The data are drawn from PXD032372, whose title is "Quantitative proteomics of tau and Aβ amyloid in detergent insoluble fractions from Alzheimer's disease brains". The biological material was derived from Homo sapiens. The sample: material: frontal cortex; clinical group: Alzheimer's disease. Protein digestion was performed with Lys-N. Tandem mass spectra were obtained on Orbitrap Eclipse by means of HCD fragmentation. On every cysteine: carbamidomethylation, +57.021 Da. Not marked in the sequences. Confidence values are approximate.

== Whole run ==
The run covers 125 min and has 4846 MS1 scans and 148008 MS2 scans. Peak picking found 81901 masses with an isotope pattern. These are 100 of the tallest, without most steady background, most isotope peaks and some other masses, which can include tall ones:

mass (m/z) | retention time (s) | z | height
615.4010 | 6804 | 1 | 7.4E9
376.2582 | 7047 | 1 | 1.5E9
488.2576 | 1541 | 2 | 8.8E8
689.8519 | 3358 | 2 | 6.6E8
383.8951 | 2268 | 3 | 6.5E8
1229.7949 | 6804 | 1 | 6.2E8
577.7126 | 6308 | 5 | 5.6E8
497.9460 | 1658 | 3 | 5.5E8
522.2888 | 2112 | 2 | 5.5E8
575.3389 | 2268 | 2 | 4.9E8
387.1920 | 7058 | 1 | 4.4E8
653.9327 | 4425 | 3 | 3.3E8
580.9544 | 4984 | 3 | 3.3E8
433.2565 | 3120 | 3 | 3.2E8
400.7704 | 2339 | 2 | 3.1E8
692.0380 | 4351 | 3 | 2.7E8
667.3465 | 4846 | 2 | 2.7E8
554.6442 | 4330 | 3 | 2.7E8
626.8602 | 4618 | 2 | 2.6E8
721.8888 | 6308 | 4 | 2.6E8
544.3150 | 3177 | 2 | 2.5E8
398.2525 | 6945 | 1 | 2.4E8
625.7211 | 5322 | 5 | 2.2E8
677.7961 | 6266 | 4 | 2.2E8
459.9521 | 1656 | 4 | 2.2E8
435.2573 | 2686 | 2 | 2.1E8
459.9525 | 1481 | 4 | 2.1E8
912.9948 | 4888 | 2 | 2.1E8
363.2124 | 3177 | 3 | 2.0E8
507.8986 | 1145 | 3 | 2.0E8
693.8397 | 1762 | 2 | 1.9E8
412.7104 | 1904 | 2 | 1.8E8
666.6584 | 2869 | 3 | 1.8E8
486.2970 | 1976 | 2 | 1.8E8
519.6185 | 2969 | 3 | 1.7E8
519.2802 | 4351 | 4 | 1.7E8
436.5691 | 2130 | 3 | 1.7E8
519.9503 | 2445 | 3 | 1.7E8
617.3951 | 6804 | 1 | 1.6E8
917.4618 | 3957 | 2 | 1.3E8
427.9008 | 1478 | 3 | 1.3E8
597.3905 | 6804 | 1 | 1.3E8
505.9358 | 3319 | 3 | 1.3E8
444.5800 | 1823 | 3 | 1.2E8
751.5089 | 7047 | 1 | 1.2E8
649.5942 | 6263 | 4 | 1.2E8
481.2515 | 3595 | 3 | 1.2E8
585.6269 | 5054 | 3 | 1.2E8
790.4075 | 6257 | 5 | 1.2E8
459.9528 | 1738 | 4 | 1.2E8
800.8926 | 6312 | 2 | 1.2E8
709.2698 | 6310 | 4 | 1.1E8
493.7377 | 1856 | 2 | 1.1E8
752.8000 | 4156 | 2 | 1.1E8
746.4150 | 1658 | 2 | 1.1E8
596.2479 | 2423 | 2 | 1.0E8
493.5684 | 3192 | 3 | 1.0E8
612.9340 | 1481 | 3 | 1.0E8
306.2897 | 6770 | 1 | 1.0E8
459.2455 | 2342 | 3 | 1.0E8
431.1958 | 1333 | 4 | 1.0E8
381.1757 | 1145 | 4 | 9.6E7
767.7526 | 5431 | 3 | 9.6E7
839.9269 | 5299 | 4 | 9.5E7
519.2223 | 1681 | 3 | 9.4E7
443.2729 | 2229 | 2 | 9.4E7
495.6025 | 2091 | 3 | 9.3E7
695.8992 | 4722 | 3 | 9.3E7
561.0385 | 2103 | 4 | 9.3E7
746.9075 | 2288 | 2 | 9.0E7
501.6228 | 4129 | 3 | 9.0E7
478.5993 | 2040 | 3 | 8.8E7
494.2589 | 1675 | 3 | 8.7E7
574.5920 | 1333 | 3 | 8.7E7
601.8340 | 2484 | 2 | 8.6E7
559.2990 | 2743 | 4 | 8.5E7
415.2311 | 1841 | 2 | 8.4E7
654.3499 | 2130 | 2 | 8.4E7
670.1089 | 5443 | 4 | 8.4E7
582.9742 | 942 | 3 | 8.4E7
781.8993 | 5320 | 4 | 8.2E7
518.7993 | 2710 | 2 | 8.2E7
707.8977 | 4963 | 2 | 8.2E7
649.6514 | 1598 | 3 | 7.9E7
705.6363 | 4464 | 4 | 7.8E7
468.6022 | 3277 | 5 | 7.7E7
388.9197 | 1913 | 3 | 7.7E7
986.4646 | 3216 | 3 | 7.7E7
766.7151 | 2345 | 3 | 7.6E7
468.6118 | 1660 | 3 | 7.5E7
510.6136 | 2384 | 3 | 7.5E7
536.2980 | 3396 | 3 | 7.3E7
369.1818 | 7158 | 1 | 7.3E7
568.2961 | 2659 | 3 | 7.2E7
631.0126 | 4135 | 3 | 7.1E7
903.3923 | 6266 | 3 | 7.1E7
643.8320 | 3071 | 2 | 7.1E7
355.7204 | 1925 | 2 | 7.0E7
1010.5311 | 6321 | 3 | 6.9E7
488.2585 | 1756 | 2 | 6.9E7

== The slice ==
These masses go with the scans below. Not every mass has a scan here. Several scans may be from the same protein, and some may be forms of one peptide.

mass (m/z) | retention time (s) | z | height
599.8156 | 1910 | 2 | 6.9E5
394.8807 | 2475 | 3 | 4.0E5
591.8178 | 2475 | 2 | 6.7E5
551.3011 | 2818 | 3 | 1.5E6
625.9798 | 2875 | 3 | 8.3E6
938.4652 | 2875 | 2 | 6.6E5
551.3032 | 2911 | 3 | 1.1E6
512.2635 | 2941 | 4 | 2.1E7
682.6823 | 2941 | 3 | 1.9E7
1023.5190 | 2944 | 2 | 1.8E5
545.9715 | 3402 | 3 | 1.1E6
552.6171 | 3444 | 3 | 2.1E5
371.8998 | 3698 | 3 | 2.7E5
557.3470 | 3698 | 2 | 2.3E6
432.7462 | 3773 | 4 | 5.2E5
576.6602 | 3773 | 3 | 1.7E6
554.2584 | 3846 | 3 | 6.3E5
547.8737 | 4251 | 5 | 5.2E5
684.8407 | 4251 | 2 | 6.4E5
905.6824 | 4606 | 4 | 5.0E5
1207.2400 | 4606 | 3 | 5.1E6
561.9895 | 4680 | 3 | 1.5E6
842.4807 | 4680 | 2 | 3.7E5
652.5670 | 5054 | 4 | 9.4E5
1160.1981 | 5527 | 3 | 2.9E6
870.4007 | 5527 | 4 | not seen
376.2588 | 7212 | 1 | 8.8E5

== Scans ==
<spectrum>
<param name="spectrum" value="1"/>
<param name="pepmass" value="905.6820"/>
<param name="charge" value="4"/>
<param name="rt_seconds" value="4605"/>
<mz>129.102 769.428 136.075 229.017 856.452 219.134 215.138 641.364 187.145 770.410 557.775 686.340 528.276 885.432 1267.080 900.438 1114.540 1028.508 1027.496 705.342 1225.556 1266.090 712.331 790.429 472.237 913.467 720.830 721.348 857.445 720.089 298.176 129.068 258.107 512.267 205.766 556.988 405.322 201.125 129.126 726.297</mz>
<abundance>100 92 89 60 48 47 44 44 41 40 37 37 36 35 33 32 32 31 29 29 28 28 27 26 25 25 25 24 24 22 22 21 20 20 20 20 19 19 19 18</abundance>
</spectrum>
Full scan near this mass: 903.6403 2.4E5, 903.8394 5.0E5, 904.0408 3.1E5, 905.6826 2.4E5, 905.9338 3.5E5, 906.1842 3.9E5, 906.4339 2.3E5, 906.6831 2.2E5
Rank 1: KVDNALQSGNSQESVTEQDSKDSTYSLSSTLTLS
Confidence in the match: probable, 90%
From: Immunoglobulin kappa constant (IGKC, P01834) (or a close relative)
Labelled peaks:
| m/z | ion |
|---|---|
| 219.134 | y2 |
| 528.276 | b5 |
| 641.364 | b6 |
| 769.428 | b7 |
| 856.452 | b8 |
| 913.467 | b9 |
| 1027.496 | b10 |
| 1114.540 | b11 |
| 557.775 | b11^2 |
| 686.340 | b13^2 |
| 201.125 | y2-18 |
| 1225.556 | b12-17 |
| 720.830 | b14-18^2 |
| 885.432 | b17-18^2 |
| 1266.090 | b24-18^2 |
| 187.145 | internal TL-28 |
| 215.138 | internal TL |
| 258.107 | internal QE |
| 136.075 | Y immonium |
| 1028.508 | b10 isotope |

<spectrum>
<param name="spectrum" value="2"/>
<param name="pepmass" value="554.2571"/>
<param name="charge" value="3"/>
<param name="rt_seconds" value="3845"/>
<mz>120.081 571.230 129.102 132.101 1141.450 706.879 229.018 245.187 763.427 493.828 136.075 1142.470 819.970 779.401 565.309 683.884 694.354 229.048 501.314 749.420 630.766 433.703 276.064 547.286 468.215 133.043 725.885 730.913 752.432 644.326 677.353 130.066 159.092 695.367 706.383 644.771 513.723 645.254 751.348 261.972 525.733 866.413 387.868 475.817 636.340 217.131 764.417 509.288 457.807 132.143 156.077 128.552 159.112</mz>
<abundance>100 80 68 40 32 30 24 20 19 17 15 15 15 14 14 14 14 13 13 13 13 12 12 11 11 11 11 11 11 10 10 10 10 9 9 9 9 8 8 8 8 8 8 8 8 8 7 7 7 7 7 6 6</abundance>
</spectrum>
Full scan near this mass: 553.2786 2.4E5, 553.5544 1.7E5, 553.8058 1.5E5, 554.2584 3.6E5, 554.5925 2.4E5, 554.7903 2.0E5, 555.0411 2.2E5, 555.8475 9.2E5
Rank 1: KEHAVEGDCDFQLL
Confidence in the match: secure, 99%
From: Alpha-2-HS-glycoprotein (AHSG, P02765)
Labelled peaks:
| m/z | ion |
|---|---|
| 132.101 | y1 |
| 245.187 | y2 |
| 565.309 | b5 |
| 694.354 | b6 |
| 866.413 | b8 |
| 433.703 | b8^2 |
| 513.723 | b9^2 |
| 1141.450 | b10 |
| 571.230 | b10^2 |
| 644.771 | b11^2 |
| 120.081 | F immonium |
| 133.043 | C(cam) immonium |

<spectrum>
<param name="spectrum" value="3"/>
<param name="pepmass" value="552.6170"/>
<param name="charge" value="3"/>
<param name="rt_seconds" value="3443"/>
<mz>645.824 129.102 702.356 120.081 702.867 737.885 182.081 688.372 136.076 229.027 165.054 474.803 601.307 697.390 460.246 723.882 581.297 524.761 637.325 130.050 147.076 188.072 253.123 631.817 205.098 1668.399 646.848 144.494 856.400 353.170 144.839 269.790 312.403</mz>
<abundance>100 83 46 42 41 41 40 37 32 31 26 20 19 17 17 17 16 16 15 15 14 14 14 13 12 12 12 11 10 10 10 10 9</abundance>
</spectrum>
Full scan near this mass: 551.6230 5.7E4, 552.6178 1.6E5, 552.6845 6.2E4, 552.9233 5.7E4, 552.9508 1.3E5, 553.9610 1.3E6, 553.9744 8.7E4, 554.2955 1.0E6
Rank 1: KSRREFDEIELAY
Confidence in the match: secure, 99%
From: Glutamate receptor ionotropic, NMDA 2B (GRIN2B, Q13224)
Labelled peaks:
| m/z | ion |
|---|---|
| 182.081 | y1 |
| 253.123 | y2 |
| 460.246 | b7^2 |
| 524.761 | b8^2 |
| 581.297 | b9^2 |
| 645.824 | b10^2 |
| 702.356 | b11^2 |
| 737.885 | b12^2 |
| 637.325 | b10-17^2 |
| 120.081 | F immonium |
| 136.076 | Y immonium |

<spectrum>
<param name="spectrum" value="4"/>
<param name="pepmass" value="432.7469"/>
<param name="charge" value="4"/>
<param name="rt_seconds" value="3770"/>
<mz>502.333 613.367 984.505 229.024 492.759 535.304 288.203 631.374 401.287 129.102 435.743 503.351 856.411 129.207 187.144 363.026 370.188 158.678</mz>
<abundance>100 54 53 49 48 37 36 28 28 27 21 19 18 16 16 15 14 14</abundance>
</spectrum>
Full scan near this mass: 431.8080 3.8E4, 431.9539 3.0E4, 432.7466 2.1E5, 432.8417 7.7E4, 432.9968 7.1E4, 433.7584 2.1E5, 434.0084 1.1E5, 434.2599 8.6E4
Rank 1: KVEREIDGGLETLRL
Confidence in the match: probable, 90%
From: Electron transfer flavoprotein subunit beta (ETFB, P38117)
Labelled peaks:
| m/z | ion |
|---|---|
| 288.203 | y2 |
| 401.287 | y3 |
| 502.333 | y4 |
| 631.374 | y5 |
| 435.743 | b7^2 |
| 984.505 | b9 |
| 492.759 | b9^2 |
| 613.367 | y5-18 |
| 535.304 | y10-17^2 |

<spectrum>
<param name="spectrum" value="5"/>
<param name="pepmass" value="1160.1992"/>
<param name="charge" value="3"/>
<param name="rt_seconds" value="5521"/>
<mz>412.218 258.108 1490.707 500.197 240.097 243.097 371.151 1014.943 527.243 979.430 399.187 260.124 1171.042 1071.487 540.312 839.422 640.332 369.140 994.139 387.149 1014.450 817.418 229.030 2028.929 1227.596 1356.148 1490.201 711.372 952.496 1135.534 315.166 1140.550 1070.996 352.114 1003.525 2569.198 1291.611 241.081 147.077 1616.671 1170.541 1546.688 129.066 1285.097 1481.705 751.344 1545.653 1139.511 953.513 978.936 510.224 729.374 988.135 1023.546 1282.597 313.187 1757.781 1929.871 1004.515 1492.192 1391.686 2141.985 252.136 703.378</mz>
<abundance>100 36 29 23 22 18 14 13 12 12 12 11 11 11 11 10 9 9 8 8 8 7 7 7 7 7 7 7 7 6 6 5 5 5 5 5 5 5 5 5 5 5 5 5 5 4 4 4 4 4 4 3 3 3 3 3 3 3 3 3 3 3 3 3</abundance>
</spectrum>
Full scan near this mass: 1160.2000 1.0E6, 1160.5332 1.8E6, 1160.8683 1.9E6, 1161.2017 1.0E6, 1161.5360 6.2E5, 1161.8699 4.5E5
Rank 1: [Acetyl]-AEQEPTAEQLAQIAAENEEDEHSVNYKPPAQ
Confidence in the match: probable, 90%
From: Rho GDP-dissociation inhibitor 1 (ARHGDIA, P52565)
Labelled peaks:
| m/z | ion |
|---|---|
| 147.077 | y1 |
| 315.166 | y3 |
| 412.218 | y4 |
| 540.312 | y5 |
| 703.378 | y6 |
| 817.418 | y7 |
| 1003.525 | y9 |
| 978.936 | y17^2 |
| 1014.450 | y18^2 |
| 1070.996 | y19^2 |
| 1170.541 | y21^2 |
| 1490.201 | y27^2 |
| 243.097 | b2 |
| 371.151 | b3 |
| 500.197 | b4 |
| 1139.511 | b10 |
| 129.066 | y1-18 |
| 1282.597 | y23-17^2 |
| 1481.705 | y27-17^2 |
| 313.187 | internal QLA |
| 369.140 | internal EQE-18 |
| 387.149 | internal EQE |
| 399.187 | internal EPTA |
| 527.243 | internal PTAEQ |
| 640.332 | internal PTAEQL |
| 1014.943 | y18^2 isotope |
| 1171.042 | y21^2 isotope |

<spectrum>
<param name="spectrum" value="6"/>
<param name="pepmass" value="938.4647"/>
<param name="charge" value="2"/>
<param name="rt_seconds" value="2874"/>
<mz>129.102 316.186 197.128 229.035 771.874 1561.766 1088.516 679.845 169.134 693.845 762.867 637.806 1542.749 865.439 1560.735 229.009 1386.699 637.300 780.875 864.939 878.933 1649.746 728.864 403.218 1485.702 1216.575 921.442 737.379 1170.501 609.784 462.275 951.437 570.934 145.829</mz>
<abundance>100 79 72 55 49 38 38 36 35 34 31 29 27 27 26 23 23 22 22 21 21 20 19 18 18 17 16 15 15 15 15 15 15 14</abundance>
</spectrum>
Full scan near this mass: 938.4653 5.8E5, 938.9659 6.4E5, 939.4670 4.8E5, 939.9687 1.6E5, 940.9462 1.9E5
Rank 1: KVYACEVTHQGLSSPVT
Confidence in the match: secure, 99%
From: Immunoglobulin kappa constant (IGKC, P01834) (or a close relative)
Labelled peaks:
| m/z | ion |
|---|---|
| 316.186 | y3 |
| 403.218 | y4 |
| 1485.702 | y14 |
| 462.275 | b4 |
| 1088.516 | b9 |
| 1216.575 | b10 |
| 637.300 | b11^2 |
| 693.845 | b12^2 |
| 1560.735 | b14 |
| 780.875 | b14^2 |
| 878.933 | b16^2 |
| 1542.749 | b14-18 |
| 771.874 | b14-18^2 |
| 169.134 | internal PV-28 |
| 197.128 | internal PV |
| 637.806 | b11^2 isotope |

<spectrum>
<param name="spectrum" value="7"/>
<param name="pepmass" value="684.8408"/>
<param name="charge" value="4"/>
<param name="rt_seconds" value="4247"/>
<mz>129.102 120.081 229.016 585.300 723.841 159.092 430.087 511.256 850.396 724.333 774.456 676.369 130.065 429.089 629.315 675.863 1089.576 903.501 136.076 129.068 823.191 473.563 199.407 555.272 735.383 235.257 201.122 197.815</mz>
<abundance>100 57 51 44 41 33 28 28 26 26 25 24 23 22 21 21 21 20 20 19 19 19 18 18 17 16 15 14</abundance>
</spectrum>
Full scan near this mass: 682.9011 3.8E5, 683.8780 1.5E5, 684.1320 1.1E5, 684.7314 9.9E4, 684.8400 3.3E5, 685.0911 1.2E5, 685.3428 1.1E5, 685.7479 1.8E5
Rank 1: KSRFTDDDKTDHLSWEWNLTIK isolated at M+1
Confidence in the match: probable, 90%
From: Rho GDP-dissociation inhibitor 1 (ARHGDIA, P52565)
Labelled peaks:
| m/z | ion |
|---|---|
| 774.456 | y6 |
| 903.501 | y7 |
| 1089.576 | y8 |
| 629.315 | y15^3 |
| 735.383 | b6 |
| 850.396 | b7 |
| 723.841 | b12^2 |
| 129.102 | y1-18 |
| 120.081 | F immonium |
| 159.092 | W immonium |

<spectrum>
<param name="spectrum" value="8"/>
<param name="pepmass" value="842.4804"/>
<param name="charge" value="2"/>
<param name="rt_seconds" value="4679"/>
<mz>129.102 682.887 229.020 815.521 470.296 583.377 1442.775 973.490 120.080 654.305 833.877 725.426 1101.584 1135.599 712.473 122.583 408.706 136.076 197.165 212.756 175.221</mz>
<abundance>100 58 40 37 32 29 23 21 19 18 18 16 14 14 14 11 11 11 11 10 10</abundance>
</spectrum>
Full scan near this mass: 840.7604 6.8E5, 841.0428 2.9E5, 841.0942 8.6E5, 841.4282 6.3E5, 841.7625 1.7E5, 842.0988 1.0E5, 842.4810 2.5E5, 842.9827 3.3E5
Rank 1: KIEVIKPGDLGVDLTS
Confidence in the match: probable, 90%
From: Electron transfer flavoprotein subunit beta (ETFB, P38117)
Labelled peaks:
| m/z | ion |
|---|---|
| 973.490 | y10 |
| 1101.584 | y11 |
| 1442.775 | y14 |
| 470.296 | b4 |
| 583.377 | b5 |
| 682.887 | b13^2 |

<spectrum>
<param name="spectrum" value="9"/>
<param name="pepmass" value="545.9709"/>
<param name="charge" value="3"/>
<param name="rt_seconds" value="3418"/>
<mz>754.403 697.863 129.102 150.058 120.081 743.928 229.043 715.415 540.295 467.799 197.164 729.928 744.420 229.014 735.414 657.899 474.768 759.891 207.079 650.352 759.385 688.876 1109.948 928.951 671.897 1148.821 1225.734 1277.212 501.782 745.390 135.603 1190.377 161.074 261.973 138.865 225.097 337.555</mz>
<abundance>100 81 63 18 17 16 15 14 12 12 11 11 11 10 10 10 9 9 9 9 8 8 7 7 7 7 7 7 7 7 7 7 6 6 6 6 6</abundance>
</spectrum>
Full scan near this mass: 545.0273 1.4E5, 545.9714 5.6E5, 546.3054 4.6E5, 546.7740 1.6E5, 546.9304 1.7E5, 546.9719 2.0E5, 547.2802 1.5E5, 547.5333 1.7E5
Rank 1: KISFRVNREIVSGM
Confidence in the match: probable, 90%
From: Rho GDP-dissociation inhibitor 1 (ARHGDIA, P52565)
Labelled peaks:
| m/z | ion |
|---|---|
| 150.058 | y1 |
| 207.079 | y2 |
| 697.863 | y12^2 |
| 754.403 | y13^2 |
| 671.897 | b11^2 |
| 715.415 | b12^2 |
| 743.928 | b13^2 |
| 745.390 | y13-18^2 |
| 735.414 | b13-17^2 |
| 540.295 | parent-17^3 |
| 120.081 | F immonium |

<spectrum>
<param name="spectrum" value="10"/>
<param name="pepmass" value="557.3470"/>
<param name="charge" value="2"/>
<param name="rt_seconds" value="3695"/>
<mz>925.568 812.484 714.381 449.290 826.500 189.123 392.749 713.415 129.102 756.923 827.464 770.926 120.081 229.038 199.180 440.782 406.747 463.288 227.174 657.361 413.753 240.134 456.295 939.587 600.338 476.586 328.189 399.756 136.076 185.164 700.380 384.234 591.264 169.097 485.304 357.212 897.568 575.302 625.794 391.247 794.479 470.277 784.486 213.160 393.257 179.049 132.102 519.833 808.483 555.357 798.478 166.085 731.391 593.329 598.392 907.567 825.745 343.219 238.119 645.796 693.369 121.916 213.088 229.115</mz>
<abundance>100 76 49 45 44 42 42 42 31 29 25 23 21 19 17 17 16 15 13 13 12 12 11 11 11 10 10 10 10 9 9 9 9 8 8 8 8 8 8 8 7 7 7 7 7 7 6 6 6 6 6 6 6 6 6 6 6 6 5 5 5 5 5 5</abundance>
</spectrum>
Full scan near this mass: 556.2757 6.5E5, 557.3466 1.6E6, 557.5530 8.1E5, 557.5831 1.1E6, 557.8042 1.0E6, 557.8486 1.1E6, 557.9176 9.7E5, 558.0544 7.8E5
Rank 1: KEKVDLVLLG
Confidence in the match: secure, 99%
From: Electron transfer flavoprotein subunit beta (ETFB, P38117)
Labelled peaks:
| m/z | ion |
|---|---|
| 189.123 | y2 |
| 485.304 | b4 |
| 600.338 | b5 |
| 713.415 | b6 |
| 357.212 | b6^2 |
| 812.484 | b7 |
| 406.747 | b7^2 |
| 925.568 | b8 |
| 463.288 | b8^2 |
| 519.833 | b9^2 |
| 240.134 | b2-18 |
| 794.479 | b7-18 |
| 907.567 | b8-18 |
| 784.486 | a7 |
| 897.568 | a8 |
| 328.189 | internal VDL |

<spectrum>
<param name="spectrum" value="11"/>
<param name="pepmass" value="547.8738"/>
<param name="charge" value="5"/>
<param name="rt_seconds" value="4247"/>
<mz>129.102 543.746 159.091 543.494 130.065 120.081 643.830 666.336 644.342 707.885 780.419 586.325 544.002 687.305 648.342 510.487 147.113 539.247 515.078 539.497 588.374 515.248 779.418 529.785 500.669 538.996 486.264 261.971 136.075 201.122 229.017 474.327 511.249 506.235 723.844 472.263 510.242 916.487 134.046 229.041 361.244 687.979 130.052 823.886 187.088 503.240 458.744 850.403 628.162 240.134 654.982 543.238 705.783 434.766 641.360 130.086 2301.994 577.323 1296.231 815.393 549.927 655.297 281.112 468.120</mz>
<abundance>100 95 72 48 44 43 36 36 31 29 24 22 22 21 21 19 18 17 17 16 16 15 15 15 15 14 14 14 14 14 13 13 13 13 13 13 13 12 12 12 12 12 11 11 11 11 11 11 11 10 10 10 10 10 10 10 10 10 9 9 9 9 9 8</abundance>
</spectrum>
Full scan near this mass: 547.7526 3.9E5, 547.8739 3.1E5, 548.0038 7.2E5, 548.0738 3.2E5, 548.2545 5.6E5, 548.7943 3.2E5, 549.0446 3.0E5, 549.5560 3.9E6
Rank 1: KSRFTDDDKTDHLSWEWNLTIK
Confidence in the match: probable, 90%
From: Rho GDP-dissociation inhibitor 1 (ARHGDIA, P52565)
Labelled peaks:
| m/z | ion |
|---|---|
| 147.113 | y1 |
| 361.244 | y3 |
| 474.327 | y4 |
| 588.374 | y5 |
| 850.403 | b7 |
| 655.297 | b11^2 |
| 723.844 | b12^2 |
| 823.886 | b14^2 |
| 129.102 | y1-18 |
| 130.086 | y1-17 |
| 120.081 | F immonium |
| 159.091 | W immonium |

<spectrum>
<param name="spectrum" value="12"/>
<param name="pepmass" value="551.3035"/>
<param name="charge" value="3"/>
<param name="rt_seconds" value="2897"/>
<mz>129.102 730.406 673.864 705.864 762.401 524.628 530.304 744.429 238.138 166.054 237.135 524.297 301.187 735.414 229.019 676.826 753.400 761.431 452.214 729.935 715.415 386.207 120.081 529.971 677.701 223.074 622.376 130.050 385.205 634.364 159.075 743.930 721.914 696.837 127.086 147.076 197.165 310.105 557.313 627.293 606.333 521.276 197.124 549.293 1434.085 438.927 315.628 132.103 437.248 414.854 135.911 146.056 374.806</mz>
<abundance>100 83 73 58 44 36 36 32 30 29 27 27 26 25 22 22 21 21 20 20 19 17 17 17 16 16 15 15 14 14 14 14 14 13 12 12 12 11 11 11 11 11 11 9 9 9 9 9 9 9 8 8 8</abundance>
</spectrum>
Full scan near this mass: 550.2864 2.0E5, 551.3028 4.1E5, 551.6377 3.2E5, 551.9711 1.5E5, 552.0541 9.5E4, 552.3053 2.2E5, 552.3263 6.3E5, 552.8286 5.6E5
Compared with scan 9, the neutral mass is about 16.00 Da heavier. The peaks in common include scan 9's b12^2 and b13^2. Moved by the same mass, divided by the ion's charge: that scan's y1 to 166.054, y2 to 223.074, y12^2 to 705.864, y13^2 to 762.401.
Rank 1: KISFRVNREIVSGM[Oxidation]
Confidence in the match: probable, 90%
From: Rho GDP-dissociation inhibitor 1 (ARHGDIA, P52565)
Labelled peaks:
| m/z | ion |
|---|---|
| 166.054 | y1 |
| 223.074 | y2 |
| 310.105 | y3 |
| 705.864 | y12^2 |
| 762.401 | y13^2 |
| 622.376 | b10^2 |
| 715.415 | b12^2 |
| 743.930 | b13^2 |
| 159.075 | y2-64 |
| 452.214 | y8-18^2 |
| 673.864 | y12-64^2 |
| 730.406 | y13-64^2 |
| 753.400 | y13-18^2 |
| 557.313 | b9-17^2 |
| 735.414 | b13-17^2 |
| 529.971 | parent-64^3 |
| 120.081 | F immonium |

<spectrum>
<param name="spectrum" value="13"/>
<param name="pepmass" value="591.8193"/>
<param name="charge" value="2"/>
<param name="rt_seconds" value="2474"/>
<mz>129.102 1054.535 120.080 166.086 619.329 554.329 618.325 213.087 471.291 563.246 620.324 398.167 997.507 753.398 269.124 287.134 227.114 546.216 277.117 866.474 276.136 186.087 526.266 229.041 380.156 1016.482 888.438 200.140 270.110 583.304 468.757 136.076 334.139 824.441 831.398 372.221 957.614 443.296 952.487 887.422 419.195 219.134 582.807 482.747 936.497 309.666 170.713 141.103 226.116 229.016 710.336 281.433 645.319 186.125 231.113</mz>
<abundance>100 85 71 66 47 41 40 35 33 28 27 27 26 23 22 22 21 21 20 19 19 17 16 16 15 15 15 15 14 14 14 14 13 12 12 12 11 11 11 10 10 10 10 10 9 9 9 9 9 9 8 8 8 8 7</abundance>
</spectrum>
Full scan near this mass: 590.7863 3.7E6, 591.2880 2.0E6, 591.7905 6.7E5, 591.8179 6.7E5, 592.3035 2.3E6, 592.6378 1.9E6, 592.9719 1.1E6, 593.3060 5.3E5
Rank 1: KGMLARGSYSI
Confidence in the match: secure, 99%
From: Rho GDP-dissociation inhibitor 1 (ARHGDIA, P52565)
Labelled peaks:
| m/z | ion |
|---|---|
| 219.134 | y2 |
| 753.398 | y7 |
| 866.474 | y8 |
| 997.507 | y9 |
| 1054.535 | y10 |
| 186.125 | b2 |
| 482.747 | b9^2 |
| 526.266 | b10^2 |
| 582.807 | parent-18^2 |
| 583.304 | parent-17^2 |
| 136.076 | Y immonium |
Probable co-eluting peptide: KATAVM[Oxidation]PDGQF (2+), giving y1 166.086, b2 200.140, b4 372.221, b5 471.291, y5 563.246, b6 618.325

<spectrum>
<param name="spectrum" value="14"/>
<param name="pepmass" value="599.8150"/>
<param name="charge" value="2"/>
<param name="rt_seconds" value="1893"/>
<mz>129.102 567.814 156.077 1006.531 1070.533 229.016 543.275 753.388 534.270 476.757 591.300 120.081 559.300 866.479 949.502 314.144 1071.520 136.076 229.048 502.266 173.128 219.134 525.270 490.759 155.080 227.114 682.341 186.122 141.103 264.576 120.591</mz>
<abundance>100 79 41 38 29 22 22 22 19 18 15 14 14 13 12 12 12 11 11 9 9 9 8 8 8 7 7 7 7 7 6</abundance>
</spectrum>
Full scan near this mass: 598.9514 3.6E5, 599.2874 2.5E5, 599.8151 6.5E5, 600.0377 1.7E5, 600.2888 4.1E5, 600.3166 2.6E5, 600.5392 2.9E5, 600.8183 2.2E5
Compared with scan 13, the neutral mass is about 15.99 Da heavier. Recurring here: scan 13's b2, y2, y7 and y8. Moved by the same mass, divided by the ion's charge: that scan's b10^2 to 534.270, y10 to 1070.533.
Rank 1: KGM[Oxidation]LARGSYSI
Confidence in the match: secure, 99%
From: Rho GDP-dissociation inhibitor 1 (ARHGDIA, P52565)
Labelled peaks:
| m/z | ion |
|---|---|
| 219.134 | y2 |
| 682.341 | y6 |
| 753.388 | y7 |
| 866.479 | y8 |
| 1070.533 | y10 |
| 186.122 | b2 |
| 490.759 | b9^2 |
| 534.270 | b10^2 |
| 1006.531 | y10-64 |
| 525.270 | b10-18^2 |
| 567.814 | parent-64^2 |
| 591.300 | parent-17^2 |
| 136.076 | Y immonium |

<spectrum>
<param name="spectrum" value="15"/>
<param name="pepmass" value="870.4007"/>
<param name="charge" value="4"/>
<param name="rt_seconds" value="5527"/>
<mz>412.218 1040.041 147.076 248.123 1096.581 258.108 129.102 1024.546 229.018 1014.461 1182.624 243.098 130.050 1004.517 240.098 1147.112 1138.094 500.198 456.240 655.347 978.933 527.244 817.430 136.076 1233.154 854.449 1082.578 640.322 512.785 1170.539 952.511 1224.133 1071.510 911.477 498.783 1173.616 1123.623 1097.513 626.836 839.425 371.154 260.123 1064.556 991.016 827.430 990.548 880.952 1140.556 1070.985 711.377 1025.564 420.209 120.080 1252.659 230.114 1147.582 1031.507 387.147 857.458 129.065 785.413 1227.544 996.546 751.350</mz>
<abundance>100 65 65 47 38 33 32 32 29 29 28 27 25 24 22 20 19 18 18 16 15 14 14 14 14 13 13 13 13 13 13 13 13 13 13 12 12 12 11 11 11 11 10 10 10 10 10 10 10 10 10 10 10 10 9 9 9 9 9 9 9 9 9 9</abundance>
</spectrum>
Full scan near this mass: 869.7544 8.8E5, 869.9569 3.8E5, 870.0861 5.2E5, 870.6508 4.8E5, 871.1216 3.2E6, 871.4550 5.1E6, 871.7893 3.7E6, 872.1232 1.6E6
Same neutral mass as scan 5, in a different charge state and at about the same time. Shared peaks include that scan's b4, y1, y4, y7, y17^2, y18^2, y19^2 and y21^2.
Rank 1: [Acetyl]-AEQEPTAEQLAQIAAENEEDEHSVNYKPPAQ
Confidence in the match: probable, 90%
From: Rho GDP-dissociation inhibitor 1 (ARHGDIA, P52565)
Labelled peaks:
| m/z | ion |
|---|---|
| 147.076 | y1 |
| 412.218 | y4 |
| 817.430 | y7 |
| 978.933 | y17^2 |
| 1014.461 | y18^2 |
| 1070.985 | y19^2 |
| 1170.539 | y21^2 |
| 243.098 | b2 |
| 371.154 | b3 |
| 500.198 | b4 |
| 129.065 | y1-18 |
| 130.050 | y1-17 |
| 387.147 | internal EQE |
| 527.244 | internal PTAEQ |
| 136.076 | Y immonium |
Probable co-eluting peptide: KVIHDNFGIVEGLM[Oxidation]TTVHAITATQ (3+), giving y2 248.123, y4 420.209, b7 854.449, b8 911.477, b10 1123.623, b11 1252.659

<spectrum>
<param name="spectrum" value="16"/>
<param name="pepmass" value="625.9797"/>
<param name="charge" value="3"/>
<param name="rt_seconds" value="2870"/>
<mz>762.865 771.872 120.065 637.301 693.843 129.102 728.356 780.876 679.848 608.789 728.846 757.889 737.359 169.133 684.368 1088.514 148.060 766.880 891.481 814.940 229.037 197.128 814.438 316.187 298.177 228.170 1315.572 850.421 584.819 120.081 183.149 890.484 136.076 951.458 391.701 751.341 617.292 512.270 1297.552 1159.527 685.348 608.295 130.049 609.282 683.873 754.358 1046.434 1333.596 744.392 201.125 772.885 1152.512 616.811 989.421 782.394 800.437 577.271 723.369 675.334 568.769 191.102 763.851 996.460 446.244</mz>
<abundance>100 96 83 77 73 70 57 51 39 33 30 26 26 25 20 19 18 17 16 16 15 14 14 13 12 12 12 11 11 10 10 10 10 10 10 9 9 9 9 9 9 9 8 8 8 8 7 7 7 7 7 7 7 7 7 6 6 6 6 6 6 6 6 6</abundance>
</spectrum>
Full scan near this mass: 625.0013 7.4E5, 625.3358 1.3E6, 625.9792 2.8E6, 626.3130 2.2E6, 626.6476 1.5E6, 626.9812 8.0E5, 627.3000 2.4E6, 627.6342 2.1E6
Same neutral mass as scan 6, at another charge and at about the same time. The peaks in common include scan 6's b9, b11^2, b12^2, b14^2 and y3.
Rank 1: KVYACEVTHQGLSSPVT
Confidence in the match: secure, 99%
From: Immunoglobulin kappa constant (IGKC, P01834) (or a close relative)
Labelled peaks:
| m/z | ion |
|---|---|
| 120.065 | y1 |
| 316.187 | y3 |
| 228.170 | b2 |
| 751.341 | b6 |
| 951.458 | b8 |
| 1088.514 | b9 |
| 608.789 | b10^2 |
| 637.301 | b11^2 |
| 693.843 | b12^2 |
| 737.359 | b13^2 |
| 780.876 | b14^2 |
| 201.125 | y2-18 |
| 298.177 | y3-18 |
| 728.356 | b13-18^2 |
| 728.846 | b13-17^2 |
| 771.872 | b14-18^2 |
| 169.133 | internal PV-28 |
| 197.128 | internal PV |
| 136.076 | Y immonium |

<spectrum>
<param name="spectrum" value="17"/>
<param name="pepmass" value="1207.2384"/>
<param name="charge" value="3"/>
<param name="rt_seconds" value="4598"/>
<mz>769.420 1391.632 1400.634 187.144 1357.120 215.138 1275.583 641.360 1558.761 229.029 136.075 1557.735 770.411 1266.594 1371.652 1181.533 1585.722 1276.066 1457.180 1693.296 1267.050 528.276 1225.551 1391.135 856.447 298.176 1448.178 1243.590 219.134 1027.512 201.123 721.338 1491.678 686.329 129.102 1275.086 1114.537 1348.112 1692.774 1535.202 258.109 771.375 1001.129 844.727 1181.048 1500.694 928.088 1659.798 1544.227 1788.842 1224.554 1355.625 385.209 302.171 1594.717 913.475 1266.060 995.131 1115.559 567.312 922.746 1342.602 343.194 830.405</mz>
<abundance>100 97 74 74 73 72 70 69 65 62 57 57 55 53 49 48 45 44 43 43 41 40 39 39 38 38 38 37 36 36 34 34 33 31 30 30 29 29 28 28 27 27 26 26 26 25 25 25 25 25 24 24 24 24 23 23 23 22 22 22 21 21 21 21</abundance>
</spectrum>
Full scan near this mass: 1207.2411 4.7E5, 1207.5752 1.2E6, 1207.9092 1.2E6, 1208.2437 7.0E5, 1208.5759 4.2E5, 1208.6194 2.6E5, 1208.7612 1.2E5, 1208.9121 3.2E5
Same neutral mass as scan 1, at another charge and at about the same time. Shared peaks include scan 1's b6, b7, b8, b9, b10, b11, b13^2 and y2.
Rank 1: KVDNALQSGNSQESVTEQDSKDSTYSLSSTLTLS
Confidence in the match: probable, 90%
From: Immunoglobulin kappa constant (IGKC, P01834) (or a close relative)
Labelled peaks:
| m/z | ion |
|---|---|
| 219.134 | y2 |
| 343.194 | b3 |
| 528.276 | b5 |
| 641.360 | b6 |
| 769.420 | b7 |
| 385.209 | b7^2 |
| 856.447 | b8 |
| 913.475 | b9 |
| 1027.512 | b10 |
| 1114.537 | b11 |
| 1371.652 | b13 |
| 686.329 | b13^2 |
| 1557.735 | b15 |
| 1181.048 | b22^2 |
| 1224.554 | b23^2 |
| 1275.086 | b24^2 |
| 201.123 | y2-18 |
| 302.171 | y3-18 |
| 721.338 | b14-17^2 |
| 1266.060 | b24-18^2 |
| 1266.594 | b24-17^2 |
| 1348.112 | b25-17^2 |
| 1391.135 | b26-18^2 |
| 1391.632 | b26-17^2 |
| 1448.178 | b27-17^2 |
| 1491.678 | b28-17^2 |
| 1535.202 | b29-17^2 |
| 1585.722 | b30-17^2 |
| 1692.774 | b32-17^2 |
| 187.144 | internal TL-28 |
| 215.138 | internal TL |
| 258.109 | internal QE |
| 136.075 | Y immonium |
| 1275.583 | b24^2 isotope |

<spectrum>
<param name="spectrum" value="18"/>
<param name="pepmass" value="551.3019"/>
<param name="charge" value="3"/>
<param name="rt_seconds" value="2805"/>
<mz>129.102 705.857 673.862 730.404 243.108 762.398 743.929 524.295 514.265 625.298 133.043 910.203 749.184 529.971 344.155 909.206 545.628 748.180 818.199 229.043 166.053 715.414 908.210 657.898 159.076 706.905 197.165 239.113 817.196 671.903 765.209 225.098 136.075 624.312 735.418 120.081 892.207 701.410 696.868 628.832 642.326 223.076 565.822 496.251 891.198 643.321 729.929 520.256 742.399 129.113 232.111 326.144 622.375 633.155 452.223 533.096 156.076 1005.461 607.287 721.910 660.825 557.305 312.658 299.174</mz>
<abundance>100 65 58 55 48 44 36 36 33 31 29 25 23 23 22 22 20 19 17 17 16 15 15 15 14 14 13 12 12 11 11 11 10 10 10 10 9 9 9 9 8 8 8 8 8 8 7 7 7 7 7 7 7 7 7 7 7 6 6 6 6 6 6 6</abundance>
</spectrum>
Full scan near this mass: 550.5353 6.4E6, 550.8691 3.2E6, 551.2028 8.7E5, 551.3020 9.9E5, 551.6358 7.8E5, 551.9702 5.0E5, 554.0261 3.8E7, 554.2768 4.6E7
The same precursor as scan 12, but 2 min earlier. Recurring here: that scan's b10^2, b12^2, b13^2, y1, y2, y12^2 and y13^2.
Rank 1: KISFRVNREIVSGM[Oxidation]
Confidence in the match: secure, 99%
From: Rho GDP-dissociation inhibitor 1 (ARHGDIA, P52565)
Labelled peaks:
| m/z | ion |
|---|---|
| 166.053 | y1 |
| 223.076 | y2 |
| 705.857 | y12^2 |
| 762.398 | y13^2 |
| 565.822 | b9^2 |
| 622.375 | b10^2 |
| 671.903 | b11^2 |
| 715.414 | b12^2 |
| 743.929 | b13^2 |
| 159.076 | y2-64 |
| 452.223 | y8-18^2 |
| 673.862 | y12-64^2 |
| 696.868 | y12-18^2 |
| 730.404 | y13-64^2 |
| 557.305 | b9-17^2 |
| 706.905 | b12-17^2 |
| 735.418 | b13-17^2 |
| 529.971 | parent-64^3 |
| 545.628 | parent-17^3 |
| 120.081 | F immonium |
| 129.113 | R immonium |

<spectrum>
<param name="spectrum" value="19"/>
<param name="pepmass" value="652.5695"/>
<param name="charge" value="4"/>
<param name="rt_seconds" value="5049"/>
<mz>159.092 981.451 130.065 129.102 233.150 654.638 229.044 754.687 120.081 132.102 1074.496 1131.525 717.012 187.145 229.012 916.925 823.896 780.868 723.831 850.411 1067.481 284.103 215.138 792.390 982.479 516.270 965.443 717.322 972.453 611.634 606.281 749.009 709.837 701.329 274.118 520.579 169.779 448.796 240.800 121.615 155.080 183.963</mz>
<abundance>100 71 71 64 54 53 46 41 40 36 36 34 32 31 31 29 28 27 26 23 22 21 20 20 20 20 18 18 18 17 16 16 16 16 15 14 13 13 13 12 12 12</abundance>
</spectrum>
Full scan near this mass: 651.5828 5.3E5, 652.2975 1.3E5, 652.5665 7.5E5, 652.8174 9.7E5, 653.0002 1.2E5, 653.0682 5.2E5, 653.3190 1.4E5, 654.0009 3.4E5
Compared with scan 11, this peptide measures about 128.08 Da lighter. Recurring here: that scan's b7, b12^2 and b14^2.
Rank 1: KSRFTDDDKTDHLSWEWNLTI
Confidence in the match: secure, 99%
From: Rho GDP-dissociation inhibitor 1 (ARHGDIA, P52565)
Labelled peaks:
| m/z | ion |
|---|---|
| 132.102 | y1 |
| 233.150 | y2 |
| 850.411 | b7 |
| 965.443 | b8 |
| 723.831 | b12^2 |
| 520.579 | b13^3 |
| 823.896 | b14^2 |
| 916.925 | b15^2 |
| 611.634 | b15^3 |
| 981.451 | b16^2 |
| 654.638 | b16^3 |
| 1074.496 | b17^2 |
| 1131.525 | b18^2 |
| 754.687 | b18^3 |
| 215.138 | y2-18 |
| 972.453 | b16-18^2 |
| 274.118 | internal SW |
| 120.081 | F immonium |
| 159.092 | W immonium |

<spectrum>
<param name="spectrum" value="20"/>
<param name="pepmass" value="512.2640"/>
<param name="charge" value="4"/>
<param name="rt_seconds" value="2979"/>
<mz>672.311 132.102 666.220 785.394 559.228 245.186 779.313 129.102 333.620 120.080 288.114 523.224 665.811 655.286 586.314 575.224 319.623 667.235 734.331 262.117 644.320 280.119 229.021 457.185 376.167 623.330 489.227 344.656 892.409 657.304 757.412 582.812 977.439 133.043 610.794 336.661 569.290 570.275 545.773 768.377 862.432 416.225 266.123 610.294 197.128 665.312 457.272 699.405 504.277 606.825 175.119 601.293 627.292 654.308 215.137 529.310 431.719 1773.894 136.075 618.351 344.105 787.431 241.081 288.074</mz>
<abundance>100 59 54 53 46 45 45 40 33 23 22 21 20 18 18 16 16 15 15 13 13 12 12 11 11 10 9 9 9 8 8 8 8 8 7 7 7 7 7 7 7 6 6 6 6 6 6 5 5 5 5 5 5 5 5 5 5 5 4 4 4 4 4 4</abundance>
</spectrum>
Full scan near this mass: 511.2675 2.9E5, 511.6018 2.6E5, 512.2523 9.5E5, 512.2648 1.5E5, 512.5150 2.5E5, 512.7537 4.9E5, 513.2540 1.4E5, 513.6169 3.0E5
Rank 1: KSIQEIQELDKDDESLR
Confidence in the match: probable, 90%
From: Rho GDP-dissociation inhibitor 1 (ARHGDIA, P52565)
Labelled peaks:
| m/z | ion |
|---|---|
| 175.119 | y1 |
| 504.277 | y4 |
| 734.331 | y6 |
| 862.432 | y7 |
| 431.719 | y7^2 |
| 977.439 | y8 |
| 489.227 | y8^2 |
| 545.773 | y9^2 |
| 610.294 | y10^2 |
| 457.272 | b4 |
| 586.314 | b5 |
| 699.405 | b6 |
| 601.293 | y5-18 |
| 665.312 | y11-18^2 |
| 665.811 | y11-17^2 |
| 569.290 | b5-17 |
| 610.794 | y10^2 isotope |

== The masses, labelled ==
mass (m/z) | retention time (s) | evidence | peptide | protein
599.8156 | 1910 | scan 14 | KGM[Oxidation]LARGSYSI | ARHGDIA
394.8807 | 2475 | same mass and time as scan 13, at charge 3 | KGMLARGSYSI | ARHGDIA
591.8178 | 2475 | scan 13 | KGMLARGSYSI | ARHGDIA
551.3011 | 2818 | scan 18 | KISFRVNREIVSGM[Oxidation] | ARHGDIA
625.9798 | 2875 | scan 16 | KVYACEVTHQGLSSPVT | IGKC (or a close relative)
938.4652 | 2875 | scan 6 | KVYACEVTHQGLSSPVT | IGKC (or a close relative)
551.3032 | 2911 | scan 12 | KISFRVNREIVSGM[Oxidation] | ARHGDIA
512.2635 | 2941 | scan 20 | KSIQEIQELDKDDESLR | ARHGDIA
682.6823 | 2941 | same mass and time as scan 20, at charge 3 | KSIQEIQELDKDDESLR | ARHGDIA
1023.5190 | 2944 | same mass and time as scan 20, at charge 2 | KSIQEIQELDKDDESLR | ARHGDIA
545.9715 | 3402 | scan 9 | KISFRVNREIVSGM | ARHGDIA
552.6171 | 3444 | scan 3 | KSRREFDEIELAY | GRIN2B
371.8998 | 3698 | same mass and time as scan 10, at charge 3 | KEKVDLVLLG | ETFB
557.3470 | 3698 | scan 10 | KEKVDLVLLG | ETFB
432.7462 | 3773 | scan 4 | KVEREIDGGLETLRL | ETFB
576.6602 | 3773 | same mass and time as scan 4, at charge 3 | KVEREIDGGLETLRL | ETFB
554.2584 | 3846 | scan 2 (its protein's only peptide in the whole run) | KEHAVEGDCDFQLL | AHSG (rests on one peptide)
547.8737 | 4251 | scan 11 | KSRFTDDDKTDHLSWEWNLTIK | ARHGDIA
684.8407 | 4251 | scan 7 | KSRFTDDDKTDHLSWEWNLTIK isolated at M+1 | ARHGDIA
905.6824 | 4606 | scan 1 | KVDNALQSGNSQESVTEQDSKDSTYSLSSTLTLS | IGKC (or a close relative)
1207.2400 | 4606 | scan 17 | KVDNALQSGNSQESVTEQDSKDSTYSLSSTLTLS | IGKC (or a close relative)
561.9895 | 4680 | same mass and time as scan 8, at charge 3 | KIEVIKPGDLGVDLTS | ETFB
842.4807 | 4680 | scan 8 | KIEVIKPGDLGVDLTS | ETFB
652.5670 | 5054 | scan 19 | KSRFTDDDKTDHLSWEWNLTI | ARHGDIA
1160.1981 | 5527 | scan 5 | [Acetyl]-AEQEPTAEQLAQIAAENEEDEHSVNYKPPAQ | ARHGDIA
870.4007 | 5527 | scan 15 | [Acetyl]-AEQEPTAEQLAQIAAENEEDEHSVNYKPPAQ | ARHGDIA
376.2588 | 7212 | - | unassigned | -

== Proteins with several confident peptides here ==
- Scans 1, 6, 16 and 17: 2 peptides of Immunoglobulin kappa constant (IGKC, P01834). These scans cover residues 42-75 and 83-99 of its 107 residues. Each could also come from a close relative.
- Scans 4, 8 and 10: 3 peptides of Electron transfer flavoprotein subunit beta (ETFB, P38117). These scans cover residues 114-123, 161-175 and 205-220 of its 255 residues.
- Scans 5, 7, 9, 11, 12, 13, 14, 15, 18, 19 and 20: 6 peptides of Rho GDP-dissociation inhibitor 1 (ARHGDIA, P52565). These scans cover residues 2-49, 113-126 and 167-199 of its 204 residues.